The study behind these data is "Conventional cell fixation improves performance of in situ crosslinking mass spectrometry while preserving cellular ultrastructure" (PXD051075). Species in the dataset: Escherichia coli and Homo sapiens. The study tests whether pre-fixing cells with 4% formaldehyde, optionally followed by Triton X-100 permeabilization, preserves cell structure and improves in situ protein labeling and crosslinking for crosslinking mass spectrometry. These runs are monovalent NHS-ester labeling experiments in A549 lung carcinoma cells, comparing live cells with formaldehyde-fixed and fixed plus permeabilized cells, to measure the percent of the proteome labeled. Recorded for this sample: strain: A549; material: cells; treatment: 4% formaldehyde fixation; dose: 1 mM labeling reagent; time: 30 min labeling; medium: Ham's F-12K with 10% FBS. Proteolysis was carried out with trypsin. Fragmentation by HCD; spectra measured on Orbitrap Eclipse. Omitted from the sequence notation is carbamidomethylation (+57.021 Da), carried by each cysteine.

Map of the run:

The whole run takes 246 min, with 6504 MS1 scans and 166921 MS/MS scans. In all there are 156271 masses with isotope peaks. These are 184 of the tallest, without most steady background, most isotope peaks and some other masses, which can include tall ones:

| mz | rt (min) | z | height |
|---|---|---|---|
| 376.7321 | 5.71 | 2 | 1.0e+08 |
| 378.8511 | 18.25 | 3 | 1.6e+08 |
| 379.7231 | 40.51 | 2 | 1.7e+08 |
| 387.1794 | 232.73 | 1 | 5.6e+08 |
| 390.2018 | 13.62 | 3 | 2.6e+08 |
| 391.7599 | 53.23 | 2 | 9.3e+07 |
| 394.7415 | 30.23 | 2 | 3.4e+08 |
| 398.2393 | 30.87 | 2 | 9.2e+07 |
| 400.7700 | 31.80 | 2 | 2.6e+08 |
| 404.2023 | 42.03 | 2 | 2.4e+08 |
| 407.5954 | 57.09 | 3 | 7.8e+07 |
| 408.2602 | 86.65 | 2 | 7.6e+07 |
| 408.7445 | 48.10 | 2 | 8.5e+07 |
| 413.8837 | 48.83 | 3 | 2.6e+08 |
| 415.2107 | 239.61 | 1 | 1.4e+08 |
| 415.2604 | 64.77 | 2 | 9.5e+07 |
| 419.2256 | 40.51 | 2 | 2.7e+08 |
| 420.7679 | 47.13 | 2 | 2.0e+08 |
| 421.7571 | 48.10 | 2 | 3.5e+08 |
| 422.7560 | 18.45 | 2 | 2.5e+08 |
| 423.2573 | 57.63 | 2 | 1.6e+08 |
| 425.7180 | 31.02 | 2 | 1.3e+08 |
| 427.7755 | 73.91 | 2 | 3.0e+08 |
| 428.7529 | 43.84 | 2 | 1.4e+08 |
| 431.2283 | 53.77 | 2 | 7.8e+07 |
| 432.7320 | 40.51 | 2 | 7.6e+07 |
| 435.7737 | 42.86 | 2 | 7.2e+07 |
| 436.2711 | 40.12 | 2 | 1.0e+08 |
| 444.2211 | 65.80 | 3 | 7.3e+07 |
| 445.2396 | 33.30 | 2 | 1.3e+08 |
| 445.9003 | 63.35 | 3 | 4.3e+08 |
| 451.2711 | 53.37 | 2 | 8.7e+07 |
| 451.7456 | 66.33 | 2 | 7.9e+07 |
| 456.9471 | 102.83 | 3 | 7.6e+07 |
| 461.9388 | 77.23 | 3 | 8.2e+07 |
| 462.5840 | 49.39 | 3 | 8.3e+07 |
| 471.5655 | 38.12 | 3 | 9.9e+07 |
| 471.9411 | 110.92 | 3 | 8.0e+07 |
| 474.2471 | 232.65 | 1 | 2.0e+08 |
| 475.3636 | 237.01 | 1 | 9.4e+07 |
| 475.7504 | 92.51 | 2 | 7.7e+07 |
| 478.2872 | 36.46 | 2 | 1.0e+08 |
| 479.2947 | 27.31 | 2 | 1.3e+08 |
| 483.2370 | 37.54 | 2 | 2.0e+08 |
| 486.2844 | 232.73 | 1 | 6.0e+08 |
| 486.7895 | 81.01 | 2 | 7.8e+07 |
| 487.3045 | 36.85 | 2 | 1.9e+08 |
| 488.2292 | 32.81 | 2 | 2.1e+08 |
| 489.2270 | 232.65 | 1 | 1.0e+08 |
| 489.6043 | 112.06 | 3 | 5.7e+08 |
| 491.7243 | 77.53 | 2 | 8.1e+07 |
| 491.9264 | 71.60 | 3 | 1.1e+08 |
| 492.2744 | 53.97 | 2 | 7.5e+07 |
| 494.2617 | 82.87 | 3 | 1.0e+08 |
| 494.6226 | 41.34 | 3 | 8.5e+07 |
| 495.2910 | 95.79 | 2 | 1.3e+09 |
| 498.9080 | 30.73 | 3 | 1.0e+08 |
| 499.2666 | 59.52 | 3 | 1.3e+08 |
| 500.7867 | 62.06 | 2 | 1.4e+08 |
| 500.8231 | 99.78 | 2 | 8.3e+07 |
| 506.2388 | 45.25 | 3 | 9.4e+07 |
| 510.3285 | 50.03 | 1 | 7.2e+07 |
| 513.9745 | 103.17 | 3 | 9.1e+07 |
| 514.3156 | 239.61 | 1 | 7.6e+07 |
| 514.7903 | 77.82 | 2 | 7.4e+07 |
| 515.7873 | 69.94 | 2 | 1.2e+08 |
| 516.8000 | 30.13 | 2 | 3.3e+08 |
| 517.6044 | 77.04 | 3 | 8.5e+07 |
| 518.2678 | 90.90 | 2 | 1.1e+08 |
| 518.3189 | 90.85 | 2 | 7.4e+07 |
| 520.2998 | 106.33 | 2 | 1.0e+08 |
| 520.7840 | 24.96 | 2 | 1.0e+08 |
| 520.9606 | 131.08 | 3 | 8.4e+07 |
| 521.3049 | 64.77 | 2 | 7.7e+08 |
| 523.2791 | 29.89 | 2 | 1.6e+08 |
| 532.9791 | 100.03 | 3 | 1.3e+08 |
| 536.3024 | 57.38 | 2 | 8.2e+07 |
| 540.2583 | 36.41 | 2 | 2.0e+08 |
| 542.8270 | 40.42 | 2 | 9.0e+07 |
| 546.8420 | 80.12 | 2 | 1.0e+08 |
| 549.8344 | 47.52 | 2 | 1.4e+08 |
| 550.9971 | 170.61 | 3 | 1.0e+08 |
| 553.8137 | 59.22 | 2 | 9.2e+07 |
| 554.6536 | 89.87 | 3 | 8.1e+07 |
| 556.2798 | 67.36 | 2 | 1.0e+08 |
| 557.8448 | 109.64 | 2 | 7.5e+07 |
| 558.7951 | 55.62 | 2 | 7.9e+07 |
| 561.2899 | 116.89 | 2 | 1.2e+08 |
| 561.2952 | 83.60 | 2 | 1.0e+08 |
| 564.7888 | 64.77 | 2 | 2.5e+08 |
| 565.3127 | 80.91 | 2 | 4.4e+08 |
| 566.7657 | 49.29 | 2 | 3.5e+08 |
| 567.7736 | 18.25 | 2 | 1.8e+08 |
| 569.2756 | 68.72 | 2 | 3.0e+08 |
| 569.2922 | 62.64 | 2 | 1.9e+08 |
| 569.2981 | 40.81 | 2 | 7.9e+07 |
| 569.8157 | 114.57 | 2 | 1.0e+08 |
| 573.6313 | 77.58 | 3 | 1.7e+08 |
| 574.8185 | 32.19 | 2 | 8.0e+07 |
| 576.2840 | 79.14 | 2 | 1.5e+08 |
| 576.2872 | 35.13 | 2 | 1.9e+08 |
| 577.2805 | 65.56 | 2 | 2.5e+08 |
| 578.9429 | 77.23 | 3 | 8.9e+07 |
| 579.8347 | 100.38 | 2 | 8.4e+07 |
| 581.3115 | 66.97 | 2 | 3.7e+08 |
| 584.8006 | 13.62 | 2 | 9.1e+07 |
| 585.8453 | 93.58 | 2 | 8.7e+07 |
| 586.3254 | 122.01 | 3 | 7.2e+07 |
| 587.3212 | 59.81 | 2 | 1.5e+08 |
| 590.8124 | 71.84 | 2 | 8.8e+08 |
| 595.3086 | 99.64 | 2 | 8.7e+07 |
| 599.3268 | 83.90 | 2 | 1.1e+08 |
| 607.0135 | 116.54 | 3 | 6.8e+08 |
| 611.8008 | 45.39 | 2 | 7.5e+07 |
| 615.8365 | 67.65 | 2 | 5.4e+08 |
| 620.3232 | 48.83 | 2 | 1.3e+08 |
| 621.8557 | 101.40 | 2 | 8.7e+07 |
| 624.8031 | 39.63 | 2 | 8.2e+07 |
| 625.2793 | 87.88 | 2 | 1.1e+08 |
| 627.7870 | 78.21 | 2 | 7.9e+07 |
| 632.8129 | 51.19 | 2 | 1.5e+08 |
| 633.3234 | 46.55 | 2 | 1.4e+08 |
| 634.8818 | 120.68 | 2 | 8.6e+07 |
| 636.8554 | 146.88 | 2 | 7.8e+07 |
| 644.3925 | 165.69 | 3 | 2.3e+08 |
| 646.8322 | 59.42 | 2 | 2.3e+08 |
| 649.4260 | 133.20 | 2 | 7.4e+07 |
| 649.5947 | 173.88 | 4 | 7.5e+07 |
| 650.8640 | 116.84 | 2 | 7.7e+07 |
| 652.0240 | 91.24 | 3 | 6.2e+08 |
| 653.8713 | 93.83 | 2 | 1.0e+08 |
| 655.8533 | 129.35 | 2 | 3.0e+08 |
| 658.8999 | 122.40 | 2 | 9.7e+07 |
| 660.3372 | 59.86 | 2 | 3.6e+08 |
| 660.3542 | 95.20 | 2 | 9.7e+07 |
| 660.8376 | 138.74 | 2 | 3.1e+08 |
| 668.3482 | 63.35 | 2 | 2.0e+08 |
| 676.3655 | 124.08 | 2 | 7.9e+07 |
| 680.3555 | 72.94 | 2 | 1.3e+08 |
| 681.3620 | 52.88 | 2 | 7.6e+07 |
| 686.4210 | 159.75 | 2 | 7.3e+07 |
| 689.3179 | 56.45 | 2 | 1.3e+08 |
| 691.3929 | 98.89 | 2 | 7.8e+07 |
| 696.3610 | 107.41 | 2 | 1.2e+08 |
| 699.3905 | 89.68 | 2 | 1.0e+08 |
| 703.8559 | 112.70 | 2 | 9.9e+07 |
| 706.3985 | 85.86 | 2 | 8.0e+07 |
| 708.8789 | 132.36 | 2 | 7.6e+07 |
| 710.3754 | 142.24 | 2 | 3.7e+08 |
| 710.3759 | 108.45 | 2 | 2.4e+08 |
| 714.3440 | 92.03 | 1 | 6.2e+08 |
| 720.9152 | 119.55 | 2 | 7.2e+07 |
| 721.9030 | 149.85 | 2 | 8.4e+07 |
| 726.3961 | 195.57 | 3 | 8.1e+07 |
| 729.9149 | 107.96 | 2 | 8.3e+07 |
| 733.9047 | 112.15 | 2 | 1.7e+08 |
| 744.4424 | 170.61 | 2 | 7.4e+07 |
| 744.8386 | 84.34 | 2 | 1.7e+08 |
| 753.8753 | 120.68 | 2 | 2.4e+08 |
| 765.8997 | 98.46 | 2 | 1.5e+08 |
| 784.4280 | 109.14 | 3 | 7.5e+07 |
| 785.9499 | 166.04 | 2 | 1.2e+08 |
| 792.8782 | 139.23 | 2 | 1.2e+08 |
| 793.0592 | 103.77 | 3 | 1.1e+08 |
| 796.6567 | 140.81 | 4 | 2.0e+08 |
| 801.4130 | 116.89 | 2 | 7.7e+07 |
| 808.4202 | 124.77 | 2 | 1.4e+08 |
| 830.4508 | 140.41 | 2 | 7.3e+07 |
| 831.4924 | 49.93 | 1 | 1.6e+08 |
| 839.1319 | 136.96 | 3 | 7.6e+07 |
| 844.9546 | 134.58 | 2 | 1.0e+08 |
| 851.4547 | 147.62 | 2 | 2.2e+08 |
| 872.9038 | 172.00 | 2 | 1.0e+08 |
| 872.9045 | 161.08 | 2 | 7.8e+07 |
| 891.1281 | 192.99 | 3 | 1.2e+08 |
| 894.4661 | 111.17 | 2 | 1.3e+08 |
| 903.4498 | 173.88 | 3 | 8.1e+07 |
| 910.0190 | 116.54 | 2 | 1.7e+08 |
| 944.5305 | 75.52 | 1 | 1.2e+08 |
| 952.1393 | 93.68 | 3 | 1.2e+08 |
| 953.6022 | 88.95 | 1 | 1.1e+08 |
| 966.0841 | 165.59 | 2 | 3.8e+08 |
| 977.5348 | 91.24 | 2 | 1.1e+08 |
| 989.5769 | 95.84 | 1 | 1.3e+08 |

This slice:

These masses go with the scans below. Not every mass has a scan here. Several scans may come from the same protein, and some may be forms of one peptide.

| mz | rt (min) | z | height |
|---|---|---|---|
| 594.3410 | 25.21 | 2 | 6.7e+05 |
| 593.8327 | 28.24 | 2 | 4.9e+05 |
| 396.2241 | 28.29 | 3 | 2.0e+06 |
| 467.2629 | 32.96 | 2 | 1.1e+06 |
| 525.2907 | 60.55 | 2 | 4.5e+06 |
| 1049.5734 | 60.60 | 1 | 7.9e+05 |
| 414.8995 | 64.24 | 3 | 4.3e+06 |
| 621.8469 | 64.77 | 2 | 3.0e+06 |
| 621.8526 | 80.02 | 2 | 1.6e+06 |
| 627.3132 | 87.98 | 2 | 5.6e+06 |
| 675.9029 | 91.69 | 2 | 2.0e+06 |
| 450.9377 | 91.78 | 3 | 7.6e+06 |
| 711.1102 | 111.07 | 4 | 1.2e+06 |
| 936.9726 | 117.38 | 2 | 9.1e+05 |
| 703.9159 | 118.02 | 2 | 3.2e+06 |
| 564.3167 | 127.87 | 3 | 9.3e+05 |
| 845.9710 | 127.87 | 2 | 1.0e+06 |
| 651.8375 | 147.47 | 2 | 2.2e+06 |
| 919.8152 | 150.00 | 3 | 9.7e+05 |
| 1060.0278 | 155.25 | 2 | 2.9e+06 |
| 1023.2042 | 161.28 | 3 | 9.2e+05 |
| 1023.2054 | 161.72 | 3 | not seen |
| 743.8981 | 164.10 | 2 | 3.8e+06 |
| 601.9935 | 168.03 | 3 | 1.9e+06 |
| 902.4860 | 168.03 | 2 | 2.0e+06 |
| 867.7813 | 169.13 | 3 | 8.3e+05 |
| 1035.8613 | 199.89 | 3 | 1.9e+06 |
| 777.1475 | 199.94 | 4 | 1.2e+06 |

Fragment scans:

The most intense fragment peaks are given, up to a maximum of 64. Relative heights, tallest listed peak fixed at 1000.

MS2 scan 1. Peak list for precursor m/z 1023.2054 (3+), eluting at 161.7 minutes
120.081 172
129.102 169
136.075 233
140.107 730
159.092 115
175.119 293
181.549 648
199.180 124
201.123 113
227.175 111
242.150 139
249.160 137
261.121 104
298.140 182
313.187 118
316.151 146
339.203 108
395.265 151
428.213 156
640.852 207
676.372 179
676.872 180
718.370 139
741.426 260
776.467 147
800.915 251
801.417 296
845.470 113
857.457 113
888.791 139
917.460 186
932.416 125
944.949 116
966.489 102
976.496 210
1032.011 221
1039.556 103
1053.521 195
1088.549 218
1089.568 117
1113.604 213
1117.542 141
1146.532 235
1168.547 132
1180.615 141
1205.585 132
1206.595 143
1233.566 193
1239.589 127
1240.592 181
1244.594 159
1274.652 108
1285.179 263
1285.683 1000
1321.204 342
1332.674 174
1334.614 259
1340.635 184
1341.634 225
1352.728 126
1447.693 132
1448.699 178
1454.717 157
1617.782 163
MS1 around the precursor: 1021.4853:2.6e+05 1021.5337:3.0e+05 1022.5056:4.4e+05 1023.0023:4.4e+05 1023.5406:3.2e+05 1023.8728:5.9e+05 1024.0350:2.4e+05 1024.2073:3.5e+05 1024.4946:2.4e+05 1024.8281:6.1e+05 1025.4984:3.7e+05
First choice: no confident match

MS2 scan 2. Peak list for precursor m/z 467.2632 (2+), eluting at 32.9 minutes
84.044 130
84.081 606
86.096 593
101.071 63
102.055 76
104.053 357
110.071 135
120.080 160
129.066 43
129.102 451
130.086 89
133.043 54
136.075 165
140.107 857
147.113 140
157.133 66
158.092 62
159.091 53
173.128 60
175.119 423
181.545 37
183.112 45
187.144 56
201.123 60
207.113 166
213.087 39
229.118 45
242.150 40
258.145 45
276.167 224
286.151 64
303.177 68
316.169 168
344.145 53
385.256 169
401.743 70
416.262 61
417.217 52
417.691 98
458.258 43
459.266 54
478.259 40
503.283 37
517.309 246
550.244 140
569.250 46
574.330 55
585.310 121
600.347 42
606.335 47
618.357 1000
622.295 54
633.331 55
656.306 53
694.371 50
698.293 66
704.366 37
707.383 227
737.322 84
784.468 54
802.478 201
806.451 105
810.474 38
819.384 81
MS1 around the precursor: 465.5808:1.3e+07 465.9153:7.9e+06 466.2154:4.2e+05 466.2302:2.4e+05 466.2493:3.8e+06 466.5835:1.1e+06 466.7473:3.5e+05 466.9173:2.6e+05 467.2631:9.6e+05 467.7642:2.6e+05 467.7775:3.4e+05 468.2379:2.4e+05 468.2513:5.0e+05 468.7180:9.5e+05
First choice: MK[Propionyl]TTIQR
Estimated confidence: good
Annotation: 84.04 is immonium Q-17; 86.10 is immonium L/I; 101.07 is immonium Q; 104.05 is immonium M; 158.09 is y1-17; 175.12 is y1; 286.15 is y2-17; 303.18 is y2; 316.17 is b2; 401.74 is y6(2+); 416.26 is y3; 417.22 is b3; 458.26 is parent-18(2+); 517.31 is y4; 600.35 is y5-18; 618.36 is y5; 784.47 is y6-18; 802.48 is y6

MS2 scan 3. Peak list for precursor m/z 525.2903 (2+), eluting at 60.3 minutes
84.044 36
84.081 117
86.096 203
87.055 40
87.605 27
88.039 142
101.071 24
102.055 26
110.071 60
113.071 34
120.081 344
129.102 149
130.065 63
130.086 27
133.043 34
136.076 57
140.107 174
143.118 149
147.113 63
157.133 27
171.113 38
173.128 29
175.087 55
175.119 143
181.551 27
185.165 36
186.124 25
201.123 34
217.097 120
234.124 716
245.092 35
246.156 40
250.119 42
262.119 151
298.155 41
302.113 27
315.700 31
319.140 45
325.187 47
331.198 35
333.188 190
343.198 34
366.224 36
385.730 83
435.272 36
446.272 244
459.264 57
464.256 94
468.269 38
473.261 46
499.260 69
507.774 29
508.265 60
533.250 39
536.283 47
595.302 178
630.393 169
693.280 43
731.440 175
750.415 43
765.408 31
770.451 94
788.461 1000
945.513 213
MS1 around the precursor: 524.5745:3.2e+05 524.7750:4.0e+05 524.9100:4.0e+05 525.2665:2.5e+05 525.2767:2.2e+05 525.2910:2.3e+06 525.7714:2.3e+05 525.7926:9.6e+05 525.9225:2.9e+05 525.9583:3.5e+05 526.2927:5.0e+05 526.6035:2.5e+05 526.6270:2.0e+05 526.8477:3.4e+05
First choice: NFGTK[Propionyl]ISAR
Estimated confidence: good
Annotation: 86.10 is immonium L/I; 87.06 is a1; 120.08 is immonium F; 173.13 is internal IS-28; 175.12 is y1; 201.12 is internal IS; 234.12 is a2; 245.09 is b2-17; 246.16 is y2; 262.12 is b2; 302.11 is b3-17; 315.70 is y5(2+); 319.14 is b3; 325.19 is internal GTK[Propionyl]-18; 333.19 is y3; 343.20 is internal GTK[Propionyl]; 366.22 is y6(2+); 385.73 is y7-18(2+); 446.27 is y4; 459.26 is y8-18(2+); 468.27 is y8(2+); 630.39 is y5; 731.44 is y6; 770.45 is y7-18; 788.46 is y7

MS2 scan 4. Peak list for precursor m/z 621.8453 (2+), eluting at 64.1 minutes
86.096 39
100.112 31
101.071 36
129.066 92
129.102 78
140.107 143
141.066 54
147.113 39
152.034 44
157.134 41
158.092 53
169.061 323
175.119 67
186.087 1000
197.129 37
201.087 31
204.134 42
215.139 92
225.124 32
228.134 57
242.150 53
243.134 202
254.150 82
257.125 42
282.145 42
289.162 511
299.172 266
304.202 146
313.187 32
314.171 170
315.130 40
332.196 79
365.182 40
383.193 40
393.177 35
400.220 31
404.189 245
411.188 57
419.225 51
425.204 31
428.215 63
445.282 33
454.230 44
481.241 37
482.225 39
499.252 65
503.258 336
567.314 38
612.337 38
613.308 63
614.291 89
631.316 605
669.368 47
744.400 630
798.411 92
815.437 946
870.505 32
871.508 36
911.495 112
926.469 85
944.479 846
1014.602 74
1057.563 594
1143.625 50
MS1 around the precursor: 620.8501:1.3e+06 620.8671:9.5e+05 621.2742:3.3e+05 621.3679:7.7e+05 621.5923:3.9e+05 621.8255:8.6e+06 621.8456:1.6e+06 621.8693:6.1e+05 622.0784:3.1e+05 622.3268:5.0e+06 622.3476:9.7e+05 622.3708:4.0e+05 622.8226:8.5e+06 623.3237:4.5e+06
First choice: K[Propionyl]FLEHLSGAGK
Estimated confidence: tentative
Annotation: 86.10 is immonium L/I; 129.10 is y1-18; 147.11 is y1; 157.13 is a1; 204.13 is y2; 304.20 is a2; 332.20 is b2; 419.23 is y5; 445.28 is b3; 669.37 is y7; 798.41 is y8; 911.50 is b7

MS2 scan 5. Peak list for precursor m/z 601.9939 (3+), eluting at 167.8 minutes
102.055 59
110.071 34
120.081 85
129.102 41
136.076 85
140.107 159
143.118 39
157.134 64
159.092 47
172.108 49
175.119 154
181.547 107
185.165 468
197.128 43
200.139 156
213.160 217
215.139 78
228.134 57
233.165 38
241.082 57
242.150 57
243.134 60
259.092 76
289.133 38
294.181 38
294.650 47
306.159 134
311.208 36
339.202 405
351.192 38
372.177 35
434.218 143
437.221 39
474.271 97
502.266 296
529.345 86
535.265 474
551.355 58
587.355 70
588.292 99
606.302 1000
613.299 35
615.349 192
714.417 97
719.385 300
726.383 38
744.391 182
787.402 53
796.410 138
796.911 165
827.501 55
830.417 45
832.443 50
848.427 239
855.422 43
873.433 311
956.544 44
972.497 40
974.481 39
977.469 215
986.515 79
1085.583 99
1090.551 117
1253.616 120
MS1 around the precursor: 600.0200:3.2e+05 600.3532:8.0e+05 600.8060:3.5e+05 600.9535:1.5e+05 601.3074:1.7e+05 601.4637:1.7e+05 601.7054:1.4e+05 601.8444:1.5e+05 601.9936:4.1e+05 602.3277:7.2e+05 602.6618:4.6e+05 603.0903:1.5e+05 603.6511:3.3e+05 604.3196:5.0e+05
First choice: VLPGK[Propionyl]YLEEIATQMR
Estimated confidence: good
Annotation: 102.06 is immonium E; 136.08 is immonium Y; 175.12 is y1; 185.17 is a2; 213.16 is b2; 215.14 is internal LE-28; 241.08 is internal EE-18; 242.15 is internal GK[Propionyl]; 243.13 is internal LE; 259.09 is internal EE; 289.13 is y2-17; 294.65 is y5-18(2+); 306.16 is y2; 339.20 is internal PGK[Propionyl]; 351.19 is y6-18(2+); 372.18 is internal LEE; 434.22 is y3; 502.27 is internal PGK[Propionyl]Y; 535.27 is y4; 551.36 is b5; 588.29 is y5-18; 606.30 is y5; 615.35 is internal PGK[Propionyl]YL; 714.42 is b6; 719.39 is y6; 744.39 is internal PGK[Propionyl]YLE; 787.40 is y13-18(2+); 796.41 is y13(2+); 796.91 is y13(2+) isotope; 827.50 is b7; 830.42 is y7-18; 848.43 is y7; 956.54 is b8; 977.47 is y8; 1085.58 is b9; 1090.55 is y9; 1253.62 is y10

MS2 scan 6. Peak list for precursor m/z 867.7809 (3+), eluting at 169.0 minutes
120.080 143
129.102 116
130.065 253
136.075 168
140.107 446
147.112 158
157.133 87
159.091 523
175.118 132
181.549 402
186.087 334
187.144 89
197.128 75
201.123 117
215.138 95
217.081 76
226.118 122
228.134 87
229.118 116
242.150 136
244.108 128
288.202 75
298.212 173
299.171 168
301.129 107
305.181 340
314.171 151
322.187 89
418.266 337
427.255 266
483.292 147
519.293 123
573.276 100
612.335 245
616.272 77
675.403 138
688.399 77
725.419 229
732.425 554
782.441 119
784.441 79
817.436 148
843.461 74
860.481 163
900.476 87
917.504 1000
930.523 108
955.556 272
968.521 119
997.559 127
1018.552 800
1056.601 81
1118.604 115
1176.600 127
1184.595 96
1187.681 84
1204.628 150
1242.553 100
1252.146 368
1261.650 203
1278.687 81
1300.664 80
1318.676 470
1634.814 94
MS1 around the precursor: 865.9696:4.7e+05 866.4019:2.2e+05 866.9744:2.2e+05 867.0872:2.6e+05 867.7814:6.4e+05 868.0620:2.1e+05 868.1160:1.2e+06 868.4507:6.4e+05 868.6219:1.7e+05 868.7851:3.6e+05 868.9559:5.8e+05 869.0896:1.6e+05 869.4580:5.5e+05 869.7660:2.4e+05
First choice: GQIK[Propionyl]EIGWTDVGGWTGQGGSILGTK
Estimated confidence: good
Annotation: 129.10 is y1-18; 147.11 is y1; 159.09 is immonium W; 186.09 is b2; 201.12 is y4-17(2+); 217.08 is internal TD; 242.15 is b4(2+); 244.11 is internal GW; 298.21 is internal IK[Propionyl]; 299.17 is b3; 301.13 is internal GGW; 305.18 is y3; 314.17 is internal K[Propionyl]E; 418.27 is y4; 427.26 is internal IK[Propionyl]E; 483.29 is b4; 612.34 is b5; 675.40 is y7; 725.42 is b6; 732.43 is y8; 782.44 is b7; 843.46 is y9-17; 860.48 is y9; 900.48 is y10-17; 917.50 is y10; 968.52 is b8; 1018.55 is y11; 1184.60 is b10; 1204.63 is y12; 1261.65 is y13; 1300.66 is y14-18; 1318.68 is y14

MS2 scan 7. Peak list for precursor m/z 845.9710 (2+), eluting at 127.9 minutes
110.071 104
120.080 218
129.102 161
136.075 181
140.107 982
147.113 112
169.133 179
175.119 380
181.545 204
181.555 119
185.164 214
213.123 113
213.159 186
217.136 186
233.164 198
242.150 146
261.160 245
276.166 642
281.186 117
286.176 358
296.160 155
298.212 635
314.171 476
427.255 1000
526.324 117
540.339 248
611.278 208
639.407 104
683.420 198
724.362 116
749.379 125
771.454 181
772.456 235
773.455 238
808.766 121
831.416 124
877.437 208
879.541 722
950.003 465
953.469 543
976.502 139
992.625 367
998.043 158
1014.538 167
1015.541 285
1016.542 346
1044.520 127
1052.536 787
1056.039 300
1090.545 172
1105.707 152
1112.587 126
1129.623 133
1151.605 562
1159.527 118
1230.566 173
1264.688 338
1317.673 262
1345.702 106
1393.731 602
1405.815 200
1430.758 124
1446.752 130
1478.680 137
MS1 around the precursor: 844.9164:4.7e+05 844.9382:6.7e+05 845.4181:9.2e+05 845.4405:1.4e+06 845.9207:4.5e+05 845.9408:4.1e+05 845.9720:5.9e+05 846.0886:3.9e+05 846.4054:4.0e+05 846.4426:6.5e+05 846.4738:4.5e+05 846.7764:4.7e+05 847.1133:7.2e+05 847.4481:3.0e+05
First choice: IK[Propionyl]ELVVTQLGYDTR
Estimated confidence: good
Annotation: 136.08 is immonium Y; 175.12 is y1; 276.17 is y2; 281.19 is b2-17; 298.21 is b2; 427.26 is b3; 526.32 is internal K[Propionyl]ELV; 540.34 is b4; 611.28 is y5; 639.41 is b5; 724.36 is y6; 953.47 is y8; 1052.54 is y9; 1151.61 is y10; 1264.69 is y11; 1393.73 is y12

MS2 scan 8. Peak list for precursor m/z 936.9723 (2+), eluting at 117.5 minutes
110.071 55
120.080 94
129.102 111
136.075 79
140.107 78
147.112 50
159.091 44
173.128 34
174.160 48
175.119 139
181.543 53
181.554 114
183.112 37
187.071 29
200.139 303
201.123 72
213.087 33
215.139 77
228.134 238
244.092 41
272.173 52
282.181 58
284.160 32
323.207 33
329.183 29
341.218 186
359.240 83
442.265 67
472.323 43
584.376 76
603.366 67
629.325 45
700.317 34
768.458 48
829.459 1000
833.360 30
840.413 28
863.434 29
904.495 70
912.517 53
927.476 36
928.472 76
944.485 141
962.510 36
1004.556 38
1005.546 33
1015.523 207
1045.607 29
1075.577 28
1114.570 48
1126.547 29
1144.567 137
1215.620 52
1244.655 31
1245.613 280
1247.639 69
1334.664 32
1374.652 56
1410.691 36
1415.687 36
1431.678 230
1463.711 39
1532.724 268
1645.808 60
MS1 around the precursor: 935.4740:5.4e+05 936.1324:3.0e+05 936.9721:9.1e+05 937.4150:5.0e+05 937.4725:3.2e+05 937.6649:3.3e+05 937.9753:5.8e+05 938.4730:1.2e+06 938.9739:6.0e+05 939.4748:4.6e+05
First choice: NLLTGETEADPEMIK[Propionyl]R
Estimated confidence: good
Annotation: 175.12 is y1; 187.07 is internal GE; 200.14 is a2; 213.09 is internal DP; 215.14 is internal LT; 228.13 is b2; 323.21 is b3-18; 341.22 is b3; 359.24 is y2; 442.27 is b4; 472.32 is y3; 603.37 is y4; 829.46 is y6; 840.41 is b8-18; 944.49 is y7; 1015.52 is y8; 1126.55 is y9-18; 1144.57 is y9; 1245.61 is y10; 1374.65 is y11; 1431.68 is y12; 1532.72 is y13; 1645.81 is y14

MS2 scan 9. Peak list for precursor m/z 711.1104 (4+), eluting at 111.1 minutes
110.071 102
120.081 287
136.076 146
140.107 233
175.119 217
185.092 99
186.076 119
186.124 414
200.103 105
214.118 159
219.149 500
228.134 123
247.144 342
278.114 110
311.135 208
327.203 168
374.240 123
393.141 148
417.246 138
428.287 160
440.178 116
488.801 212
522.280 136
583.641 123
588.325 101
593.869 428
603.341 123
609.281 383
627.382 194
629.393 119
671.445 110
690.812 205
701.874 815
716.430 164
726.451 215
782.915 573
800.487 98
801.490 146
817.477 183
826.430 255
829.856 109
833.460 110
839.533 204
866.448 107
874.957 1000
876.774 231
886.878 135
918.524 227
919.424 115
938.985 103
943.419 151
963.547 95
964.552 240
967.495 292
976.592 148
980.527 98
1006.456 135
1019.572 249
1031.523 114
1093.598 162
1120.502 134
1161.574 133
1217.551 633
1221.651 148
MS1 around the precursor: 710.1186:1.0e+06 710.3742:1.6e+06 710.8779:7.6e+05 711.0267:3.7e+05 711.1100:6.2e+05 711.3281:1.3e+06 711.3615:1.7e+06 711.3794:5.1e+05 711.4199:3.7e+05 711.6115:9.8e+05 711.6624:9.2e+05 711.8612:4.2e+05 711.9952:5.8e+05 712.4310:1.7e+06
First choice: unassigned

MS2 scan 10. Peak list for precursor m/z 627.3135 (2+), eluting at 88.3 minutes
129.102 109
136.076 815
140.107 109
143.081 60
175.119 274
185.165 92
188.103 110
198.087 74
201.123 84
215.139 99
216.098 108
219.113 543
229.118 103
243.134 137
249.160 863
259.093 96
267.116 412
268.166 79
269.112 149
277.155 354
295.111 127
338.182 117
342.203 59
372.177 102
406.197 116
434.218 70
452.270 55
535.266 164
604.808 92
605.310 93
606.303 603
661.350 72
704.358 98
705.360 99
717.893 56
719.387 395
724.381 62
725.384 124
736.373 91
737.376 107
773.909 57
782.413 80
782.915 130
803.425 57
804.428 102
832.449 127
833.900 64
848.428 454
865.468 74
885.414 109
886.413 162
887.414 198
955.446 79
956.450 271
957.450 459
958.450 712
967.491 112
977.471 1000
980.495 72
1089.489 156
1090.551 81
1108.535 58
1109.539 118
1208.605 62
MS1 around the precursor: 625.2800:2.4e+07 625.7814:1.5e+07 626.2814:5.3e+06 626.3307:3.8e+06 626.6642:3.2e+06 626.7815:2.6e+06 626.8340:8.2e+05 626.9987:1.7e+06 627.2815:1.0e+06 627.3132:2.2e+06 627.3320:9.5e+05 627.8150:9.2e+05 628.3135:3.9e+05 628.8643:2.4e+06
Relative to scan 5, the neutral mass is about 550.35 Da lighter. Shared peaks include that scan's y1, y3, y4, y5, y6, y7, y8 and y9. Shifted by that mass: scan 5's b7 to 277.16 (b2 here), b8 to 406.20 (b3 here).
First choice: YLEEIATQMR
Estimated confidence: firm
Annotation: 136.08 is immonium Y; 175.12 is y1; 215.14 is internal LE-28; 243.13 is internal LE; 249.16 is a2; 259.09 is internal EE; 277.16 is b2; 372.18 is internal LEE; 406.20 is b3; 434.22 is y3; 535.27 is y4; 606.30 is y5; 719.39 is y6; 848.43 is y7; 977.47 is y8; 1090.55 is y9

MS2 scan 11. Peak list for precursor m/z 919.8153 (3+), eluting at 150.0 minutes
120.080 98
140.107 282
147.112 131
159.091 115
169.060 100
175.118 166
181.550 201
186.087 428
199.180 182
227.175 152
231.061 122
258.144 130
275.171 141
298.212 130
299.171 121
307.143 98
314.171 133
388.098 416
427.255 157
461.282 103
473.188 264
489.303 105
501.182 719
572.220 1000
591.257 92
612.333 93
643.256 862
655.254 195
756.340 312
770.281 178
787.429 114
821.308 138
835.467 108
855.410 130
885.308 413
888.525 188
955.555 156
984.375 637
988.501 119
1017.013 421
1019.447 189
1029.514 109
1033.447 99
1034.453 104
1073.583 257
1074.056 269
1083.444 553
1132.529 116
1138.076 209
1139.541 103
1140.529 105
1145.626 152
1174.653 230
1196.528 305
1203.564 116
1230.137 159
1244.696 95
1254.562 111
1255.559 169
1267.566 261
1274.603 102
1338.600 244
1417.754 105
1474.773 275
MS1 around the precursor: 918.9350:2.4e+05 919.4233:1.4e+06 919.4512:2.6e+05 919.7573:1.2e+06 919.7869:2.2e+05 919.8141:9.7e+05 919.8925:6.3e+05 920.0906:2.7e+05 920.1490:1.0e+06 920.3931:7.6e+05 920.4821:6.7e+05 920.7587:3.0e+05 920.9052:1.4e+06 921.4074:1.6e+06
Compared with scan 6, the neutral mass is about 156.10 Da heavier. The peaks in common include that scan's b2, b3 and b5. Moved by the same mass: that scan's y3 to 461.28 (y4 here), y8 to 888.53 (y9 here), y11 to 1174.65 (y12 here), y13 to 1417.75 (y14 here), y14 to 1474.77 (y15 here).
First choice: GQIK[Propionyl]EIGWTDVGGWTGQGGSILGTKR
Estimated confidence: good
Annotation: 159.09 is immonium W; 169.06 is b2-17; 175.12 is y1; 186.09 is b2; 258.14 is internal GSI; 299.17 is b3; 427.26 is internal IK[Propionyl]E; 461.28 is y4; 612.33 is b5; 787.43 is y16(2+); 888.53 is y9; 988.50 is y19(2+); 1017.01 is y20(2+); 1138.08 is y22(2+); 1174.65 is y12; 1230.14 is y23(2+); 1417.75 is y14; 1474.77 is y15

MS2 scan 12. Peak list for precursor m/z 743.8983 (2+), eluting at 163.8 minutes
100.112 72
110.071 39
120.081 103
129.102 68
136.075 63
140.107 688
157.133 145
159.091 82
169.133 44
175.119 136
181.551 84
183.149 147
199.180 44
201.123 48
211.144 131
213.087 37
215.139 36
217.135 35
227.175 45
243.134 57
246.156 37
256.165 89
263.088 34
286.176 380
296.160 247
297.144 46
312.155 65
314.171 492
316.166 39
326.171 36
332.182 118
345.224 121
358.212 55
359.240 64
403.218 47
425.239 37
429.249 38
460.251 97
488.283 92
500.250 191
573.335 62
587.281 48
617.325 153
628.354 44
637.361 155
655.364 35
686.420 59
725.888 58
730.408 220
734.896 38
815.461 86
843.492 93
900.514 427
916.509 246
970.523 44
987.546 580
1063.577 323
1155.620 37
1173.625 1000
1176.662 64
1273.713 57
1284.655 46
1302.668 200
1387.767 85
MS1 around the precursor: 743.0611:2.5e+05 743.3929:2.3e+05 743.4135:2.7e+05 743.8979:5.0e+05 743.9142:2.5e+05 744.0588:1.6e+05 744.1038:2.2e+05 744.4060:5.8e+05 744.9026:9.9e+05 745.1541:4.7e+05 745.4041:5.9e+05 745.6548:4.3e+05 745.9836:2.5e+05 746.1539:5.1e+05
First choice: K[Propionyl]EWSGLLEELAR
Estimated confidence: good
Annotation: 157.13 is a1; 159.09 is immonium W; 175.12 is y1; 199.18 is internal LL-28; 215.14 is internal LE-28; 227.18 is internal LL; 243.13 is internal LE; 246.16 is y2; 286.18 is a2; 296.16 is b2-18; 297.14 is b2-17; 314.17 is b2; 359.24 is y3; 488.28 is y4; 500.25 is b3; 587.28 is b4; 617.33 is y5; 730.41 is y6; 734.90 is parent-18(2+); 843.49 is y7; 900.51 is y8; 970.52 is y9-17; 987.55 is y9; 1155.62 is y10-18; 1173.63 is y10; 1284.66 is y11-18; 1302.67 is y11

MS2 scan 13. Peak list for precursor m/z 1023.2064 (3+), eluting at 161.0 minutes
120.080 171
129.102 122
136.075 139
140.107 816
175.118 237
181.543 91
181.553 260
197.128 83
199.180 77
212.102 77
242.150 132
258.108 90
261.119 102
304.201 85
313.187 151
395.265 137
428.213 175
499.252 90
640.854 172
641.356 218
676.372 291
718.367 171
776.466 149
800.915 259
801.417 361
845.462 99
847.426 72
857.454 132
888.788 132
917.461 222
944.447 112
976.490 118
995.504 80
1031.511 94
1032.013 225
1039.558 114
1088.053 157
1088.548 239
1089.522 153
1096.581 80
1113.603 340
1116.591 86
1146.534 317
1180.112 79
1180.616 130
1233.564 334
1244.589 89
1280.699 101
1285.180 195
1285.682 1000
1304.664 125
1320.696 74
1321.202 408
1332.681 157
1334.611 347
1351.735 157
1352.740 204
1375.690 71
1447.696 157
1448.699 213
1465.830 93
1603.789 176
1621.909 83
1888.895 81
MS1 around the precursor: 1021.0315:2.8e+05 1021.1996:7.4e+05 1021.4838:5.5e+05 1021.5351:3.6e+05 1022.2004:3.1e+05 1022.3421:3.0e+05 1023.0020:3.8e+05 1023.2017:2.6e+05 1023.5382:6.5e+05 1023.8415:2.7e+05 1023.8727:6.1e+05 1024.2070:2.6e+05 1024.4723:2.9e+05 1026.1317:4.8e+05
First choice: K[Propionyl]FLEHLSGAGK[Propionyl]AIGVLTSGGDAQGMNAAVR
Estimated confidence: speculative
Annotation: 120.08 is immonium F; 175.12 is y1; 242.15 is internal AIG; 304.20 is a2; 313.19 is internal AGK[Propionyl]; 640.85 is b11(2+); 641.36 is b11(2+) isotope; 676.37 is b12(2+); 718.37 is y7; 917.46 is y9; 1039.56 is b9; 1096.58 is b10; 1146.53 is y12; 1233.56 is y13; 1280.70 is b11; 1334.61 is y14; 1351.74 is b12; 1352.74 is b12 isotope; 1447.70 is y15; 1448.70 is y15 isotope; 1603.79 is y17

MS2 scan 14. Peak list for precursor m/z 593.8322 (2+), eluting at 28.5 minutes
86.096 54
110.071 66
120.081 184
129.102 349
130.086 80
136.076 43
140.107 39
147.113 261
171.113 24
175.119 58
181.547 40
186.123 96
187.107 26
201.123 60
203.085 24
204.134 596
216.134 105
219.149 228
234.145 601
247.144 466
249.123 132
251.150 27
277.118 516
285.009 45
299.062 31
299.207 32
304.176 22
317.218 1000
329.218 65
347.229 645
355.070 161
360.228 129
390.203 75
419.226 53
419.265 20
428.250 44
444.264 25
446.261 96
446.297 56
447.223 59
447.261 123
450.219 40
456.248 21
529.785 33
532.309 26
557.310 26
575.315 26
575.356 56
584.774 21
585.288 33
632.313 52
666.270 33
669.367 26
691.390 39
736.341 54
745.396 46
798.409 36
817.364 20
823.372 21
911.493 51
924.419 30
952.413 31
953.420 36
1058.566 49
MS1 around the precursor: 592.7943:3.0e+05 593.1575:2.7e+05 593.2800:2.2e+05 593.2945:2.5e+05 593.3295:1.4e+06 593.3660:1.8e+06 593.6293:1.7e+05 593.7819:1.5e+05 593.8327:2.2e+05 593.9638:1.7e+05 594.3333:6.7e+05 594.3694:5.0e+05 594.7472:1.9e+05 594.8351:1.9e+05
First choice: KFLEHLSGAGK
Estimated confidence: firm
Annotation: 86.10 is immonium L/I; 110.07 is immonium H; 120.08 is immonium F; 129.10 is y1-18; 130.09 is y1-17; 147.11 is y1; 186.12 is y2-18; 187.11 is y2-17; 204.13 is y2; 390.20 is internal FLE; 419.23 is y5; 456.25 is y9(2+); 529.79 is y10(2+); 532.31 is y6; 669.37 is y7; 798.41 is y8; 911.49 is y9; 1058.57 is y10

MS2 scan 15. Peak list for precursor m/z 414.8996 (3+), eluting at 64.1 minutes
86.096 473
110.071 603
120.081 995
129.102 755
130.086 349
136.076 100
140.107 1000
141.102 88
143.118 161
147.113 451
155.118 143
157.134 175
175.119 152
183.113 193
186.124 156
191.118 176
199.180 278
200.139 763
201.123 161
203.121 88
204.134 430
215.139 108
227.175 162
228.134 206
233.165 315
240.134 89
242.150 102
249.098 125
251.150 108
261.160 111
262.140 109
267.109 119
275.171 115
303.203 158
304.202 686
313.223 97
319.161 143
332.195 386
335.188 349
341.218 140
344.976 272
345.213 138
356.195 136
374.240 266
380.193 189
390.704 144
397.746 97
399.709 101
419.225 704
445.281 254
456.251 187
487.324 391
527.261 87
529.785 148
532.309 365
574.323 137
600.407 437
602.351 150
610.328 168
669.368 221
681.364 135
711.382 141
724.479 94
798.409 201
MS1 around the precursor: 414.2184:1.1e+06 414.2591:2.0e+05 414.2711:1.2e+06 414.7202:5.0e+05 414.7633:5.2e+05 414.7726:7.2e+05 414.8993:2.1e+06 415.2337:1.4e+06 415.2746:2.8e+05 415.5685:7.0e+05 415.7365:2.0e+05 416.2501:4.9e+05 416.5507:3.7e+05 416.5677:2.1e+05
Against scan 14, the neutral mass is about 56.03 Da heavier. The peaks in common include that scan's y1, y2, y5, y6, y7, y8 and y10(2+).
First choice: K[Propionyl]FLEHLSGAGK
Estimated confidence: tentative
Next best: [Propionyl]-KFLEHLSGAGK - speculative
Annotation under the best match: 86.10 is immonium L/I; 110.07 is immonium H; 120.08 is immonium F; 129.10 is y1-18; 130.09 is y1-17; 147.11 is y1; 157.13 is a1; 183.11 is internal LS-18; 186.12 is y2-18; 201.12 is internal LS; 204.13 is y2; 233.17 is internal FL-28; 249.10 is internal EH-18; 251.15 is internal HL; 261.16 is internal FL; 267.11 is internal EH; 275.17 is y3; 304.20 is a2; 332.20 is b2; 335.19 is y7(2+); 356.20 is b5(2+); 380.19 is internal LEH; 390.70 is y8-18(2+); 399.71 is y8(2+); 419.23 is y5; 445.28 is b3; 456.25 is b7(2+); 527.26 is internal FLEH; 529.79 is y10(2+); 532.31 is y6; 574.32 is b4; 669.37 is y7; 711.38 is b5; 798.41 is y8

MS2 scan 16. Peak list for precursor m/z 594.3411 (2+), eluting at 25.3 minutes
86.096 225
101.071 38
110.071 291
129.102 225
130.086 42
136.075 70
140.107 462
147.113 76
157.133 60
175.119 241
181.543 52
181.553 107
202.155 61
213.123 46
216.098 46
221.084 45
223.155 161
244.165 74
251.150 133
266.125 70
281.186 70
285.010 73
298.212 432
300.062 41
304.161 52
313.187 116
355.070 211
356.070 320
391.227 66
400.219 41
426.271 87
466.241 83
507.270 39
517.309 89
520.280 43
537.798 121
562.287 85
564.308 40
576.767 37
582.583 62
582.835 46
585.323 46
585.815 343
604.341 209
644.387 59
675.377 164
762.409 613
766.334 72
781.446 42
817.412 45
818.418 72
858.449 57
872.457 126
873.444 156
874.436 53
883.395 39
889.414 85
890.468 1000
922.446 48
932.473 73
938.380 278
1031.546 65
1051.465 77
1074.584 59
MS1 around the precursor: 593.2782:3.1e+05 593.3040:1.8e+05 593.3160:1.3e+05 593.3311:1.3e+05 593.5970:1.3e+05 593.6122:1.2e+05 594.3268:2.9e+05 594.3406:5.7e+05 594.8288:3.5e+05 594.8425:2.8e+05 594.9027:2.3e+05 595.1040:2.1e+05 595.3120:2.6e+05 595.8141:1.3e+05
First choice: IK[Propionyl]QSASGTK[Propionyl]R
Estimated confidence: good
Annotation: 86.10 is immonium L/I; 101.07 is immonium Q; 175.12 is y1; 216.10 is internal QS; 281.19 is b2-17; 298.21 is b2; 313.19 is internal K[Propionyl]Q; 400.22 is internal K[Propionyl]QS; 426.27 is b3; 517.31 is y4; 537.80 is y9(2+); 604.34 is y5; 675.38 is y6; 762.41 is y7; 872.46 is y8-18; 873.44 is y8-17; 890.47 is y8; 1074.58 is y9

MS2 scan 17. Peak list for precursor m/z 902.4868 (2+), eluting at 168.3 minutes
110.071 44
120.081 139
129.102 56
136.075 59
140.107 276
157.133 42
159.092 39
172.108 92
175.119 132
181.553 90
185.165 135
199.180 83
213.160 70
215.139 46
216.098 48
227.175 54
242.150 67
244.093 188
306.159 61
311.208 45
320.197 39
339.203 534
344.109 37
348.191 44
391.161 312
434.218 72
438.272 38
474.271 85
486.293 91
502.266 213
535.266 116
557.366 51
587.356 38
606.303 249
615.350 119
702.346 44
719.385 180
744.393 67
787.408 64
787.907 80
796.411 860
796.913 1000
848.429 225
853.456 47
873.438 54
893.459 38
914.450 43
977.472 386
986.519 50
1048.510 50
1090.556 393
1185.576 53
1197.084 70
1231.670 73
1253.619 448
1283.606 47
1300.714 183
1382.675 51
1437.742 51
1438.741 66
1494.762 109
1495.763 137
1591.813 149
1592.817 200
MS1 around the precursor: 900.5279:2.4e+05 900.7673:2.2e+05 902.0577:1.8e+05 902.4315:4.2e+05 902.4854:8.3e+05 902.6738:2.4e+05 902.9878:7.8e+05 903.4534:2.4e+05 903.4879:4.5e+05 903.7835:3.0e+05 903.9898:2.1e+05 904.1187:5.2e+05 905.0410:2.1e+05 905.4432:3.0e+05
The same neutral mass as scan 5, in a different charge state. Recurring here: scan 5's y4, y5, y6, y7, y8, y9, y10 and y13(2+).
First choice: VLPGK[Propionyl]YLEEIATQMR
Estimated confidence: good
Annotation: 136.08 is immonium Y; 175.12 is y1; 185.17 is a2; 213.16 is b2; 242.15 is internal GK[Propionyl]; 306.16 is y2; 320.20 is internal K[Propionyl]Y-28; 339.20 is internal PGK[Propionyl]; 348.19 is internal K[Propionyl]Y; 434.22 is y3; 502.27 is internal PGK[Propionyl]Y; 535.27 is y4; 606.30 is y5; 615.35 is internal PGK[Propionyl]YL; 719.39 is y6; 744.39 is internal PGK[Propionyl]YLE; 787.41 is y13-18(2+); 787.91 is y13-18(2+) isotope; 796.41 is y13(2+); 796.91 is y13(2+) isotope; 848.43 is y7; 977.47 is y8; 1090.56 is y9; 1253.62 is y10; 1437.74 is y11; 1438.74 is y11 isotope; 1494.76 is y12; 1495.76 is y12 isotope; 1591.81 is y13; 1592.82 is y13 isotope

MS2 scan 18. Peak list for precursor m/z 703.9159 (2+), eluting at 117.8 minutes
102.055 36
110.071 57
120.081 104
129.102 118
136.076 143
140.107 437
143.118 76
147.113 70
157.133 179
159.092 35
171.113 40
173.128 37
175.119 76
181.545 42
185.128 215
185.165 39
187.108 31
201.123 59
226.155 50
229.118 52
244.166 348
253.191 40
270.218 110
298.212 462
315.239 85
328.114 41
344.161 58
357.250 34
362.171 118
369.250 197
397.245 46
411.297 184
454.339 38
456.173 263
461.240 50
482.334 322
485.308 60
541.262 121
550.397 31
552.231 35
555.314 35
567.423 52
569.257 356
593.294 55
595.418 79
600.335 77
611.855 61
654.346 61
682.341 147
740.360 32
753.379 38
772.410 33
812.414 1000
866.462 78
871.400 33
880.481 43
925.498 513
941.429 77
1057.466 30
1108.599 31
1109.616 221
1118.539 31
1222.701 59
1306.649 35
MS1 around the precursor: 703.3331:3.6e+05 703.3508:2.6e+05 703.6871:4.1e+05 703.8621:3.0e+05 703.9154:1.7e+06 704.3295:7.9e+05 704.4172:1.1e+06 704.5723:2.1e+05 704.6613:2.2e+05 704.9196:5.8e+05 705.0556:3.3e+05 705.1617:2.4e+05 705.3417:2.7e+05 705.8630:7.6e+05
First choice: LAIK[Propionyl]LPDDQIPK
Estimated confidence: good
Annotation: 129.10 is y1-18; 147.11 is y1; 157.13 is a2; 185.13 is b2; 226.16 is y2-18; 244.17 is y2; 270.22 is a3; 298.21 is b3; 328.11 is internal PDD; 357.25 is y3; 369.25 is internal AIK[Propionyl]; 411.30 is internal IK[Propionyl]L; 454.34 is a4; 456.17 is internal PDDQ; 482.33 is b4; 485.31 is y4; 555.31 is y9(2+); 567.42 is a5; 569.26 is internal PDDQI; 595.42 is b5; 600.34 is y5; 611.86 is y10(2+); 812.41 is y7; 925.50 is y8; 1109.62 is y9; 1222.70 is y10

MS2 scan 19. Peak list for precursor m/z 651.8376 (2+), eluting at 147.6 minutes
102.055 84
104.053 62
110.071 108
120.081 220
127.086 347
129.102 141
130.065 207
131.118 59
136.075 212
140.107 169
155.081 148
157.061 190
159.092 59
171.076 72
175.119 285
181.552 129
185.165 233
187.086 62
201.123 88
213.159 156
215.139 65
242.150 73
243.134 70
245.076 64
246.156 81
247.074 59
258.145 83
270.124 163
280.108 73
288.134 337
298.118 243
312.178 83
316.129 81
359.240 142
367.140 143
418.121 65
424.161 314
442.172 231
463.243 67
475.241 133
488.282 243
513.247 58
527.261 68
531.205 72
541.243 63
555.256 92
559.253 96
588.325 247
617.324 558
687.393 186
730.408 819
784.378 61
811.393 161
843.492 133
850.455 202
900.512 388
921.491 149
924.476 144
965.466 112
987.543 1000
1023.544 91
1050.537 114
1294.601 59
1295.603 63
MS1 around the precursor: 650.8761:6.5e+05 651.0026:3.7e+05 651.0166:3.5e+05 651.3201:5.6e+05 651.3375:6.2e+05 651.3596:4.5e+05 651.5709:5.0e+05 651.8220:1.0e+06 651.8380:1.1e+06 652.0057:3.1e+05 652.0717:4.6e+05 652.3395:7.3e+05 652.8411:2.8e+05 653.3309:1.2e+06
Relative to scan 12, this peptide measures about 184.12 Da lighter. Recurring here: scan 12's y2, y3, y4, y5, y6, y7, y8 and y9. Moved by the same mass: that scan's b3 to 316.13 (b2 here).
First choice: EWSGLLEELAR
Estimated confidence: firm
Annotation: 102.06 is a1; 159.09 is immonium W; 175.12 is y1; 215.14 is internal LE-28; 243.13 is internal LE; 246.16 is y2; 258.15 is internal SGL; 288.13 is a2; 298.12 is b2-18; 316.13 is b2; 359.24 is y3; 442.17 is b4-18; 488.28 is y4; 555.26 is b5-18; 617.32 is y5; 730.41 is y6; 843.49 is y7; 900.51 is y8; 987.54 is y9
Looks chimeric with: GPPLREGEELVMDEEAYVLYHR [z=4] - 155.08 is b2; 312.18 is y2; 475.24 is y3; 588.33 is y4; 687.39 is y5; 850.46 is y6; 921.49 is y7; 965.47 is b9; 1050.54 is y8; 1294.60 is y10

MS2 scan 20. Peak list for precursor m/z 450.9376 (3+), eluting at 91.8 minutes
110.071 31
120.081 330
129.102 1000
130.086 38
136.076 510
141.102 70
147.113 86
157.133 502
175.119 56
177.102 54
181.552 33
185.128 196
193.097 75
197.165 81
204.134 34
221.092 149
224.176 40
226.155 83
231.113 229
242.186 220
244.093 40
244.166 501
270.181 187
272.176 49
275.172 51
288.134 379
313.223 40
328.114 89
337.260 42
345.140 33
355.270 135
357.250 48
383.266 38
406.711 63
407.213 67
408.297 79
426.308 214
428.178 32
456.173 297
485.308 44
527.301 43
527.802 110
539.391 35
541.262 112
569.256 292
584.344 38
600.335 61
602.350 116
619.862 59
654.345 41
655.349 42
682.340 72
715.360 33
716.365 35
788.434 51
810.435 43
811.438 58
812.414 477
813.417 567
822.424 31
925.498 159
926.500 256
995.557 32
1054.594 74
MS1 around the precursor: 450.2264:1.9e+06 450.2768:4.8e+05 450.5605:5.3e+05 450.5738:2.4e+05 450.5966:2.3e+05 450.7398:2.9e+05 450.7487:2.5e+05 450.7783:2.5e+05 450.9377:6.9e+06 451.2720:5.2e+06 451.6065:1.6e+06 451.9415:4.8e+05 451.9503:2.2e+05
Relative to scan 18, this peptide measures about 56.03 Da lighter. Shared peaks include scan 18's b2, y1, y2, y3, y4, y5, y7 and y8. Moved by the same mass, divided by the ion's charge: that scan's b4 to 426.31, b5 to 539.39, y9(2+) to 527.30.
First choice: LAIKLPDDQIPK
Estimated confidence: firm
Annotation: 129.10 is y1-18; 130.09 is y1-17; 147.11 is y1; 157.13 is a2; 185.13 is b2; 226.16 is y2-18; 244.17 is y2; 313.22 is internal AIK; 328.11 is internal PDD; 355.27 is internal IKL; 357.25 is y3; 406.71 is y7(2+); 408.30 is b4-18; 426.31 is b4; 456.17 is internal PDDQ; 485.31 is y4; 527.30 is y9(2+); 539.39 is b5; 569.26 is internal PDDQI; 600.34 is y5; 715.36 is y6; 812.41 is y7; 925.50 is y8

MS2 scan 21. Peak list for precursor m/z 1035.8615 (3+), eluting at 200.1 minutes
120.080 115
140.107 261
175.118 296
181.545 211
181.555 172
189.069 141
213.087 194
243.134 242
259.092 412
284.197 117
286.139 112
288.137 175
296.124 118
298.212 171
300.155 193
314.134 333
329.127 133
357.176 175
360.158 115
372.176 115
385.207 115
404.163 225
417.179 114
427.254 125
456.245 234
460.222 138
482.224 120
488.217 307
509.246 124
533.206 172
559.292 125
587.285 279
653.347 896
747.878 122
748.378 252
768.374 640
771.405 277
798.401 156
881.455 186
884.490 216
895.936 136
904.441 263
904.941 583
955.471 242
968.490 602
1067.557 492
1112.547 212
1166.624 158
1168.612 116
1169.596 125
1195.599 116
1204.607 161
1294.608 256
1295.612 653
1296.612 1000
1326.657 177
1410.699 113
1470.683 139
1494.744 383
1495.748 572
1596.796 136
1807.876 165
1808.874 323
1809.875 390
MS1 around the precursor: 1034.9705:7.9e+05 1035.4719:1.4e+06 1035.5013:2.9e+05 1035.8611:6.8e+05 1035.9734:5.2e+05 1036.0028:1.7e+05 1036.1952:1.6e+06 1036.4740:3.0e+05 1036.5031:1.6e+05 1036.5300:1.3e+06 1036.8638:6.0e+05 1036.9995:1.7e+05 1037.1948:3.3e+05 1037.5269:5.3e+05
First choice: MGVEAVIALLEATPDTPACVVSLN[Deamidated]GNHAVR
Estimated confidence: firm
Annotation: 175.12 is y1; 189.07 is b2; 284.20 is internal AVI; 286.14 is internal GVE; 288.14 is b3; 296.12 is internal TPD-18; 298.21 is internal IAL; 300.16 is internal VEA; 314.13 is internal TPD; 329.13 is internal PAC; 357.18 is internal GVEA; 417.18 is b4; 427.25 is internal ALLE; 460.22 is a5; 482.22 is internal PDTPA; 488.22 is b5; 559.29 is a6; 587.29 is b6; 653.35 is y6; 747.88 is y14(2+); 768.37 is y7; 771.41 is b8; 798.40 is y15(2+); 881.46 is y8; 884.49 is b9; 895.94 is y17-17(2+); 904.44 is y17(2+); 968.49 is y9; 1067.56 is y10; 1166.62 is y11; 1326.66 is y12; 1494.74 is y14; 1495.75 is y14 isotope; 1807.88 is y17; 1808.87 is y17 isotope; 1809.88 is y17 2nd isotope

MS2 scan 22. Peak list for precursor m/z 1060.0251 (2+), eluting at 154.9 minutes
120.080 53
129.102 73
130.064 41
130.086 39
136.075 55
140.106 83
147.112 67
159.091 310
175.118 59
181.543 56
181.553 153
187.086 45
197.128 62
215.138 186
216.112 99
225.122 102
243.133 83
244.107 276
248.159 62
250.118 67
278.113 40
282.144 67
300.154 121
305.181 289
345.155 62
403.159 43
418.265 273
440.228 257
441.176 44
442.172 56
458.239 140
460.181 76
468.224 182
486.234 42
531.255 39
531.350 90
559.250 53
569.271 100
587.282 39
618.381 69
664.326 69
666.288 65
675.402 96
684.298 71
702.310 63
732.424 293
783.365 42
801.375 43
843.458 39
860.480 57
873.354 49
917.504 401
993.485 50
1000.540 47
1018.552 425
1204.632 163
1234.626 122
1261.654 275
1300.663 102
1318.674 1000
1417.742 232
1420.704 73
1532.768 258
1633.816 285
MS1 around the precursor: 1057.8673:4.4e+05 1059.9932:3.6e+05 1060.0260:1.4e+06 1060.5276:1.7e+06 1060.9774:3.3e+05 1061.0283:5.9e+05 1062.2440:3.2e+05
Against scan 6, the neutral mass is about 482.29 Da lighter. Recurring here: scan 6's y7, y8, y9, y10, y11, y12, y13 and y14. Moved by the same mass: scan 6's b6 to 243.13 (b2 here), b7 to 300.15 (b3 here), b8 to 486.23 (b4 here), b10 to 702.31 (b6 here).
First choice: EIGWTDVGGWTGQGGSILGTK
Estimated confidence: firm
Annotation: 129.10 is y1-18; 130.09 is y1-17; 147.11 is y1; 159.09 is immonium W; 215.14 is a2; 216.11 is internal GW-28; 225.12 is b2-18; 243.13 is b2; 244.11 is internal GW; 248.16 is y2; 282.14 is b3-18; 300.15 is b3; 305.18 is y3; 345.16 is internal GWT; 403.16 is internal WTD; 418.27 is y4; 458.24 is a4; 460.18 is internal GWTD; 468.22 is b4-18; 486.23 is b4; 531.35 is y5; 569.27 is b5-18; 587.28 is b5; 618.38 is y6; 675.40 is y7; 684.30 is b6-18; 702.31 is b6; 732.42 is y8; 783.37 is b7-18; 801.38 is b7; 843.46 is y9-17; 860.48 is y9; 917.50 is y10; 1000.54 is y11-18; 1018.55 is y11; 1204.63 is y12; 1261.65 is y13; 1300.66 is y14-18; 1318.67 is y14; 1417.74 is y15; 1532.77 is y16; 1633.82 is y17

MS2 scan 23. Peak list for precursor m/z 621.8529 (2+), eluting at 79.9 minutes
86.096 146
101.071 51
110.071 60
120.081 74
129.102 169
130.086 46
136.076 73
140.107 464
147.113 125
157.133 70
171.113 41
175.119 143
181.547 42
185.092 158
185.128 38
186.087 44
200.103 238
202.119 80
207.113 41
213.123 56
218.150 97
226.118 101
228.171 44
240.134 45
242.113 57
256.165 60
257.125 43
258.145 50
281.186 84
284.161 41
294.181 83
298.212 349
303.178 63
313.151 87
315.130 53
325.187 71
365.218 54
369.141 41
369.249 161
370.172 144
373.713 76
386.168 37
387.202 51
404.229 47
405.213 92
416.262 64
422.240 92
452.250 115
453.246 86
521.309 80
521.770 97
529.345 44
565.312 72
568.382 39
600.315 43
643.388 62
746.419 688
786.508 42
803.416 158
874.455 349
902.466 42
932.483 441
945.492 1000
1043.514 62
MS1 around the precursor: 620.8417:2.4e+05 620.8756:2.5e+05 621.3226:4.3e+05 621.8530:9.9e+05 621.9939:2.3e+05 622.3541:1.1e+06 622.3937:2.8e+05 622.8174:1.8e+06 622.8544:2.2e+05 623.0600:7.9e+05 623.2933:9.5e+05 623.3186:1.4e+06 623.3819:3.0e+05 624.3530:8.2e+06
First choice: LK[Propionyl]AACNLLQR
Estimated confidence: good
Annotation: 86.10 is immonium L/I; 101.07 is immonium Q; 175.12 is y1; 281.19 is b2-17; 298.21 is b2; 303.18 is y2; 369.25 is b3; 416.26 is y3; 529.35 is y4; 565.31 is y9(2+); 600.32 is b5; 643.39 is y5; 803.42 is y6; 874.46 is y7; 945.49 is y8

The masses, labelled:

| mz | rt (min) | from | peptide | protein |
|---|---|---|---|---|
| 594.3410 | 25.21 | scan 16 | IK[Propionyl]QSASGTK[Propionyl]R | PFKP (or a close relative) |
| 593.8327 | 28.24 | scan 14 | KFLEHLSGAGK | PFKP |
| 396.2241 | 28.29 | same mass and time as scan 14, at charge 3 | KFLEHLSGAGK | PFKP |
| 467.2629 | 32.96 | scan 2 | MK[Propionyl]TTIQR | PFKP |
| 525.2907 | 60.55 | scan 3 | NFGTK[Propionyl]ISAR | PFKP |
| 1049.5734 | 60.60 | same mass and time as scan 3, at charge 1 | NFGTK[Propionyl]ISAR | PFKP |
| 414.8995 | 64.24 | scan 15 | K[Propionyl]FLEHLSGAGK (site uncertain) | PFKP |
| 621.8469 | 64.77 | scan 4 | K[Propionyl]FLEHLSGAGK (only a guess) | PFKP, if the peptide is right |
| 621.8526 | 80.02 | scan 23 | LK[Propionyl]AACNLLQR | PFKP |
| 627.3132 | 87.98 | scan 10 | YLEEIATQMR | PFKP |
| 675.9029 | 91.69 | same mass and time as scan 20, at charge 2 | LAIKLPDDQIPK | PFKP |
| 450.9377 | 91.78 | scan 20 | LAIKLPDDQIPK | PFKP |
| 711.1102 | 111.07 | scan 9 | unassigned | - |
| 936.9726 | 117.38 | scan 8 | NLLTGETEADPEMIK[Propionyl]R | CLPTM1 |
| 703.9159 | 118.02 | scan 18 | LAIK[Propionyl]LPDDQIPK | PFKP |
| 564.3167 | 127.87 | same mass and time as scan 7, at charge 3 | IK[Propionyl]ELVVTQLGYDTR | PFKP |
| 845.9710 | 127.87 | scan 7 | IK[Propionyl]ELVVTQLGYDTR | PFKP |
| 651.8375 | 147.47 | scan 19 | EWSGLLEELAR | PFKP |
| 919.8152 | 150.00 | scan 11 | GQIK[Propionyl]EIGWTDVGGWTGQGGSILGTKR | PFKP |
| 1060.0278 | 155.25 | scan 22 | EIGWTDVGGWTGQGGSILGTK | PFKP |
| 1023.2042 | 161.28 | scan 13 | K[Propionyl]FLEHLSGAGK[Propionyl]AIGVLTSGGDAQGMNAAVR (only a guess) | PFKP, if the peptide is right |
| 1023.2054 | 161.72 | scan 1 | unassigned | - |
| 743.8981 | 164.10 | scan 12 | K[Propionyl]EWSGLLEELAR | PFKP |
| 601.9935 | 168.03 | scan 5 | VLPGK[Propionyl]YLEEIATQMR | PFKP |
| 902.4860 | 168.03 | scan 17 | VLPGK[Propionyl]YLEEIATQMR | PFKP |
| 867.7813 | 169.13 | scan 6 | GQIK[Propionyl]EIGWTDVGGWTGQGGSILGTK | PFKP |
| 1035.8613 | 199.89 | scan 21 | MGVEAVIALLEATPDTPACVVSLN[Deamidated]GNHAVR | PFKP |
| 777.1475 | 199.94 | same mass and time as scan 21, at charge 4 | MGVEAVIALLEATPDTPACVVSLN[Deamidated]GNHAVR | PFKP |

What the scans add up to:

- Scans 2, 3, 5, 6, 7, 10, 11, 12, 14, 15, 16, 17, 18, 19, 20, 21, 22 and 23: 15 peptides of ATP-dependent 6-phosphofructokinase, platelet type (PFKP, Q01813). These scans cover residues 15-25, 108-117, 139-150, 288-301, 325-354, 397-408, 456-496, 566-575, 626-632 and 684-692 of its 784 residues. 1 of the peptides could also come from a close relative. Scans 4 and 13 may belong here too.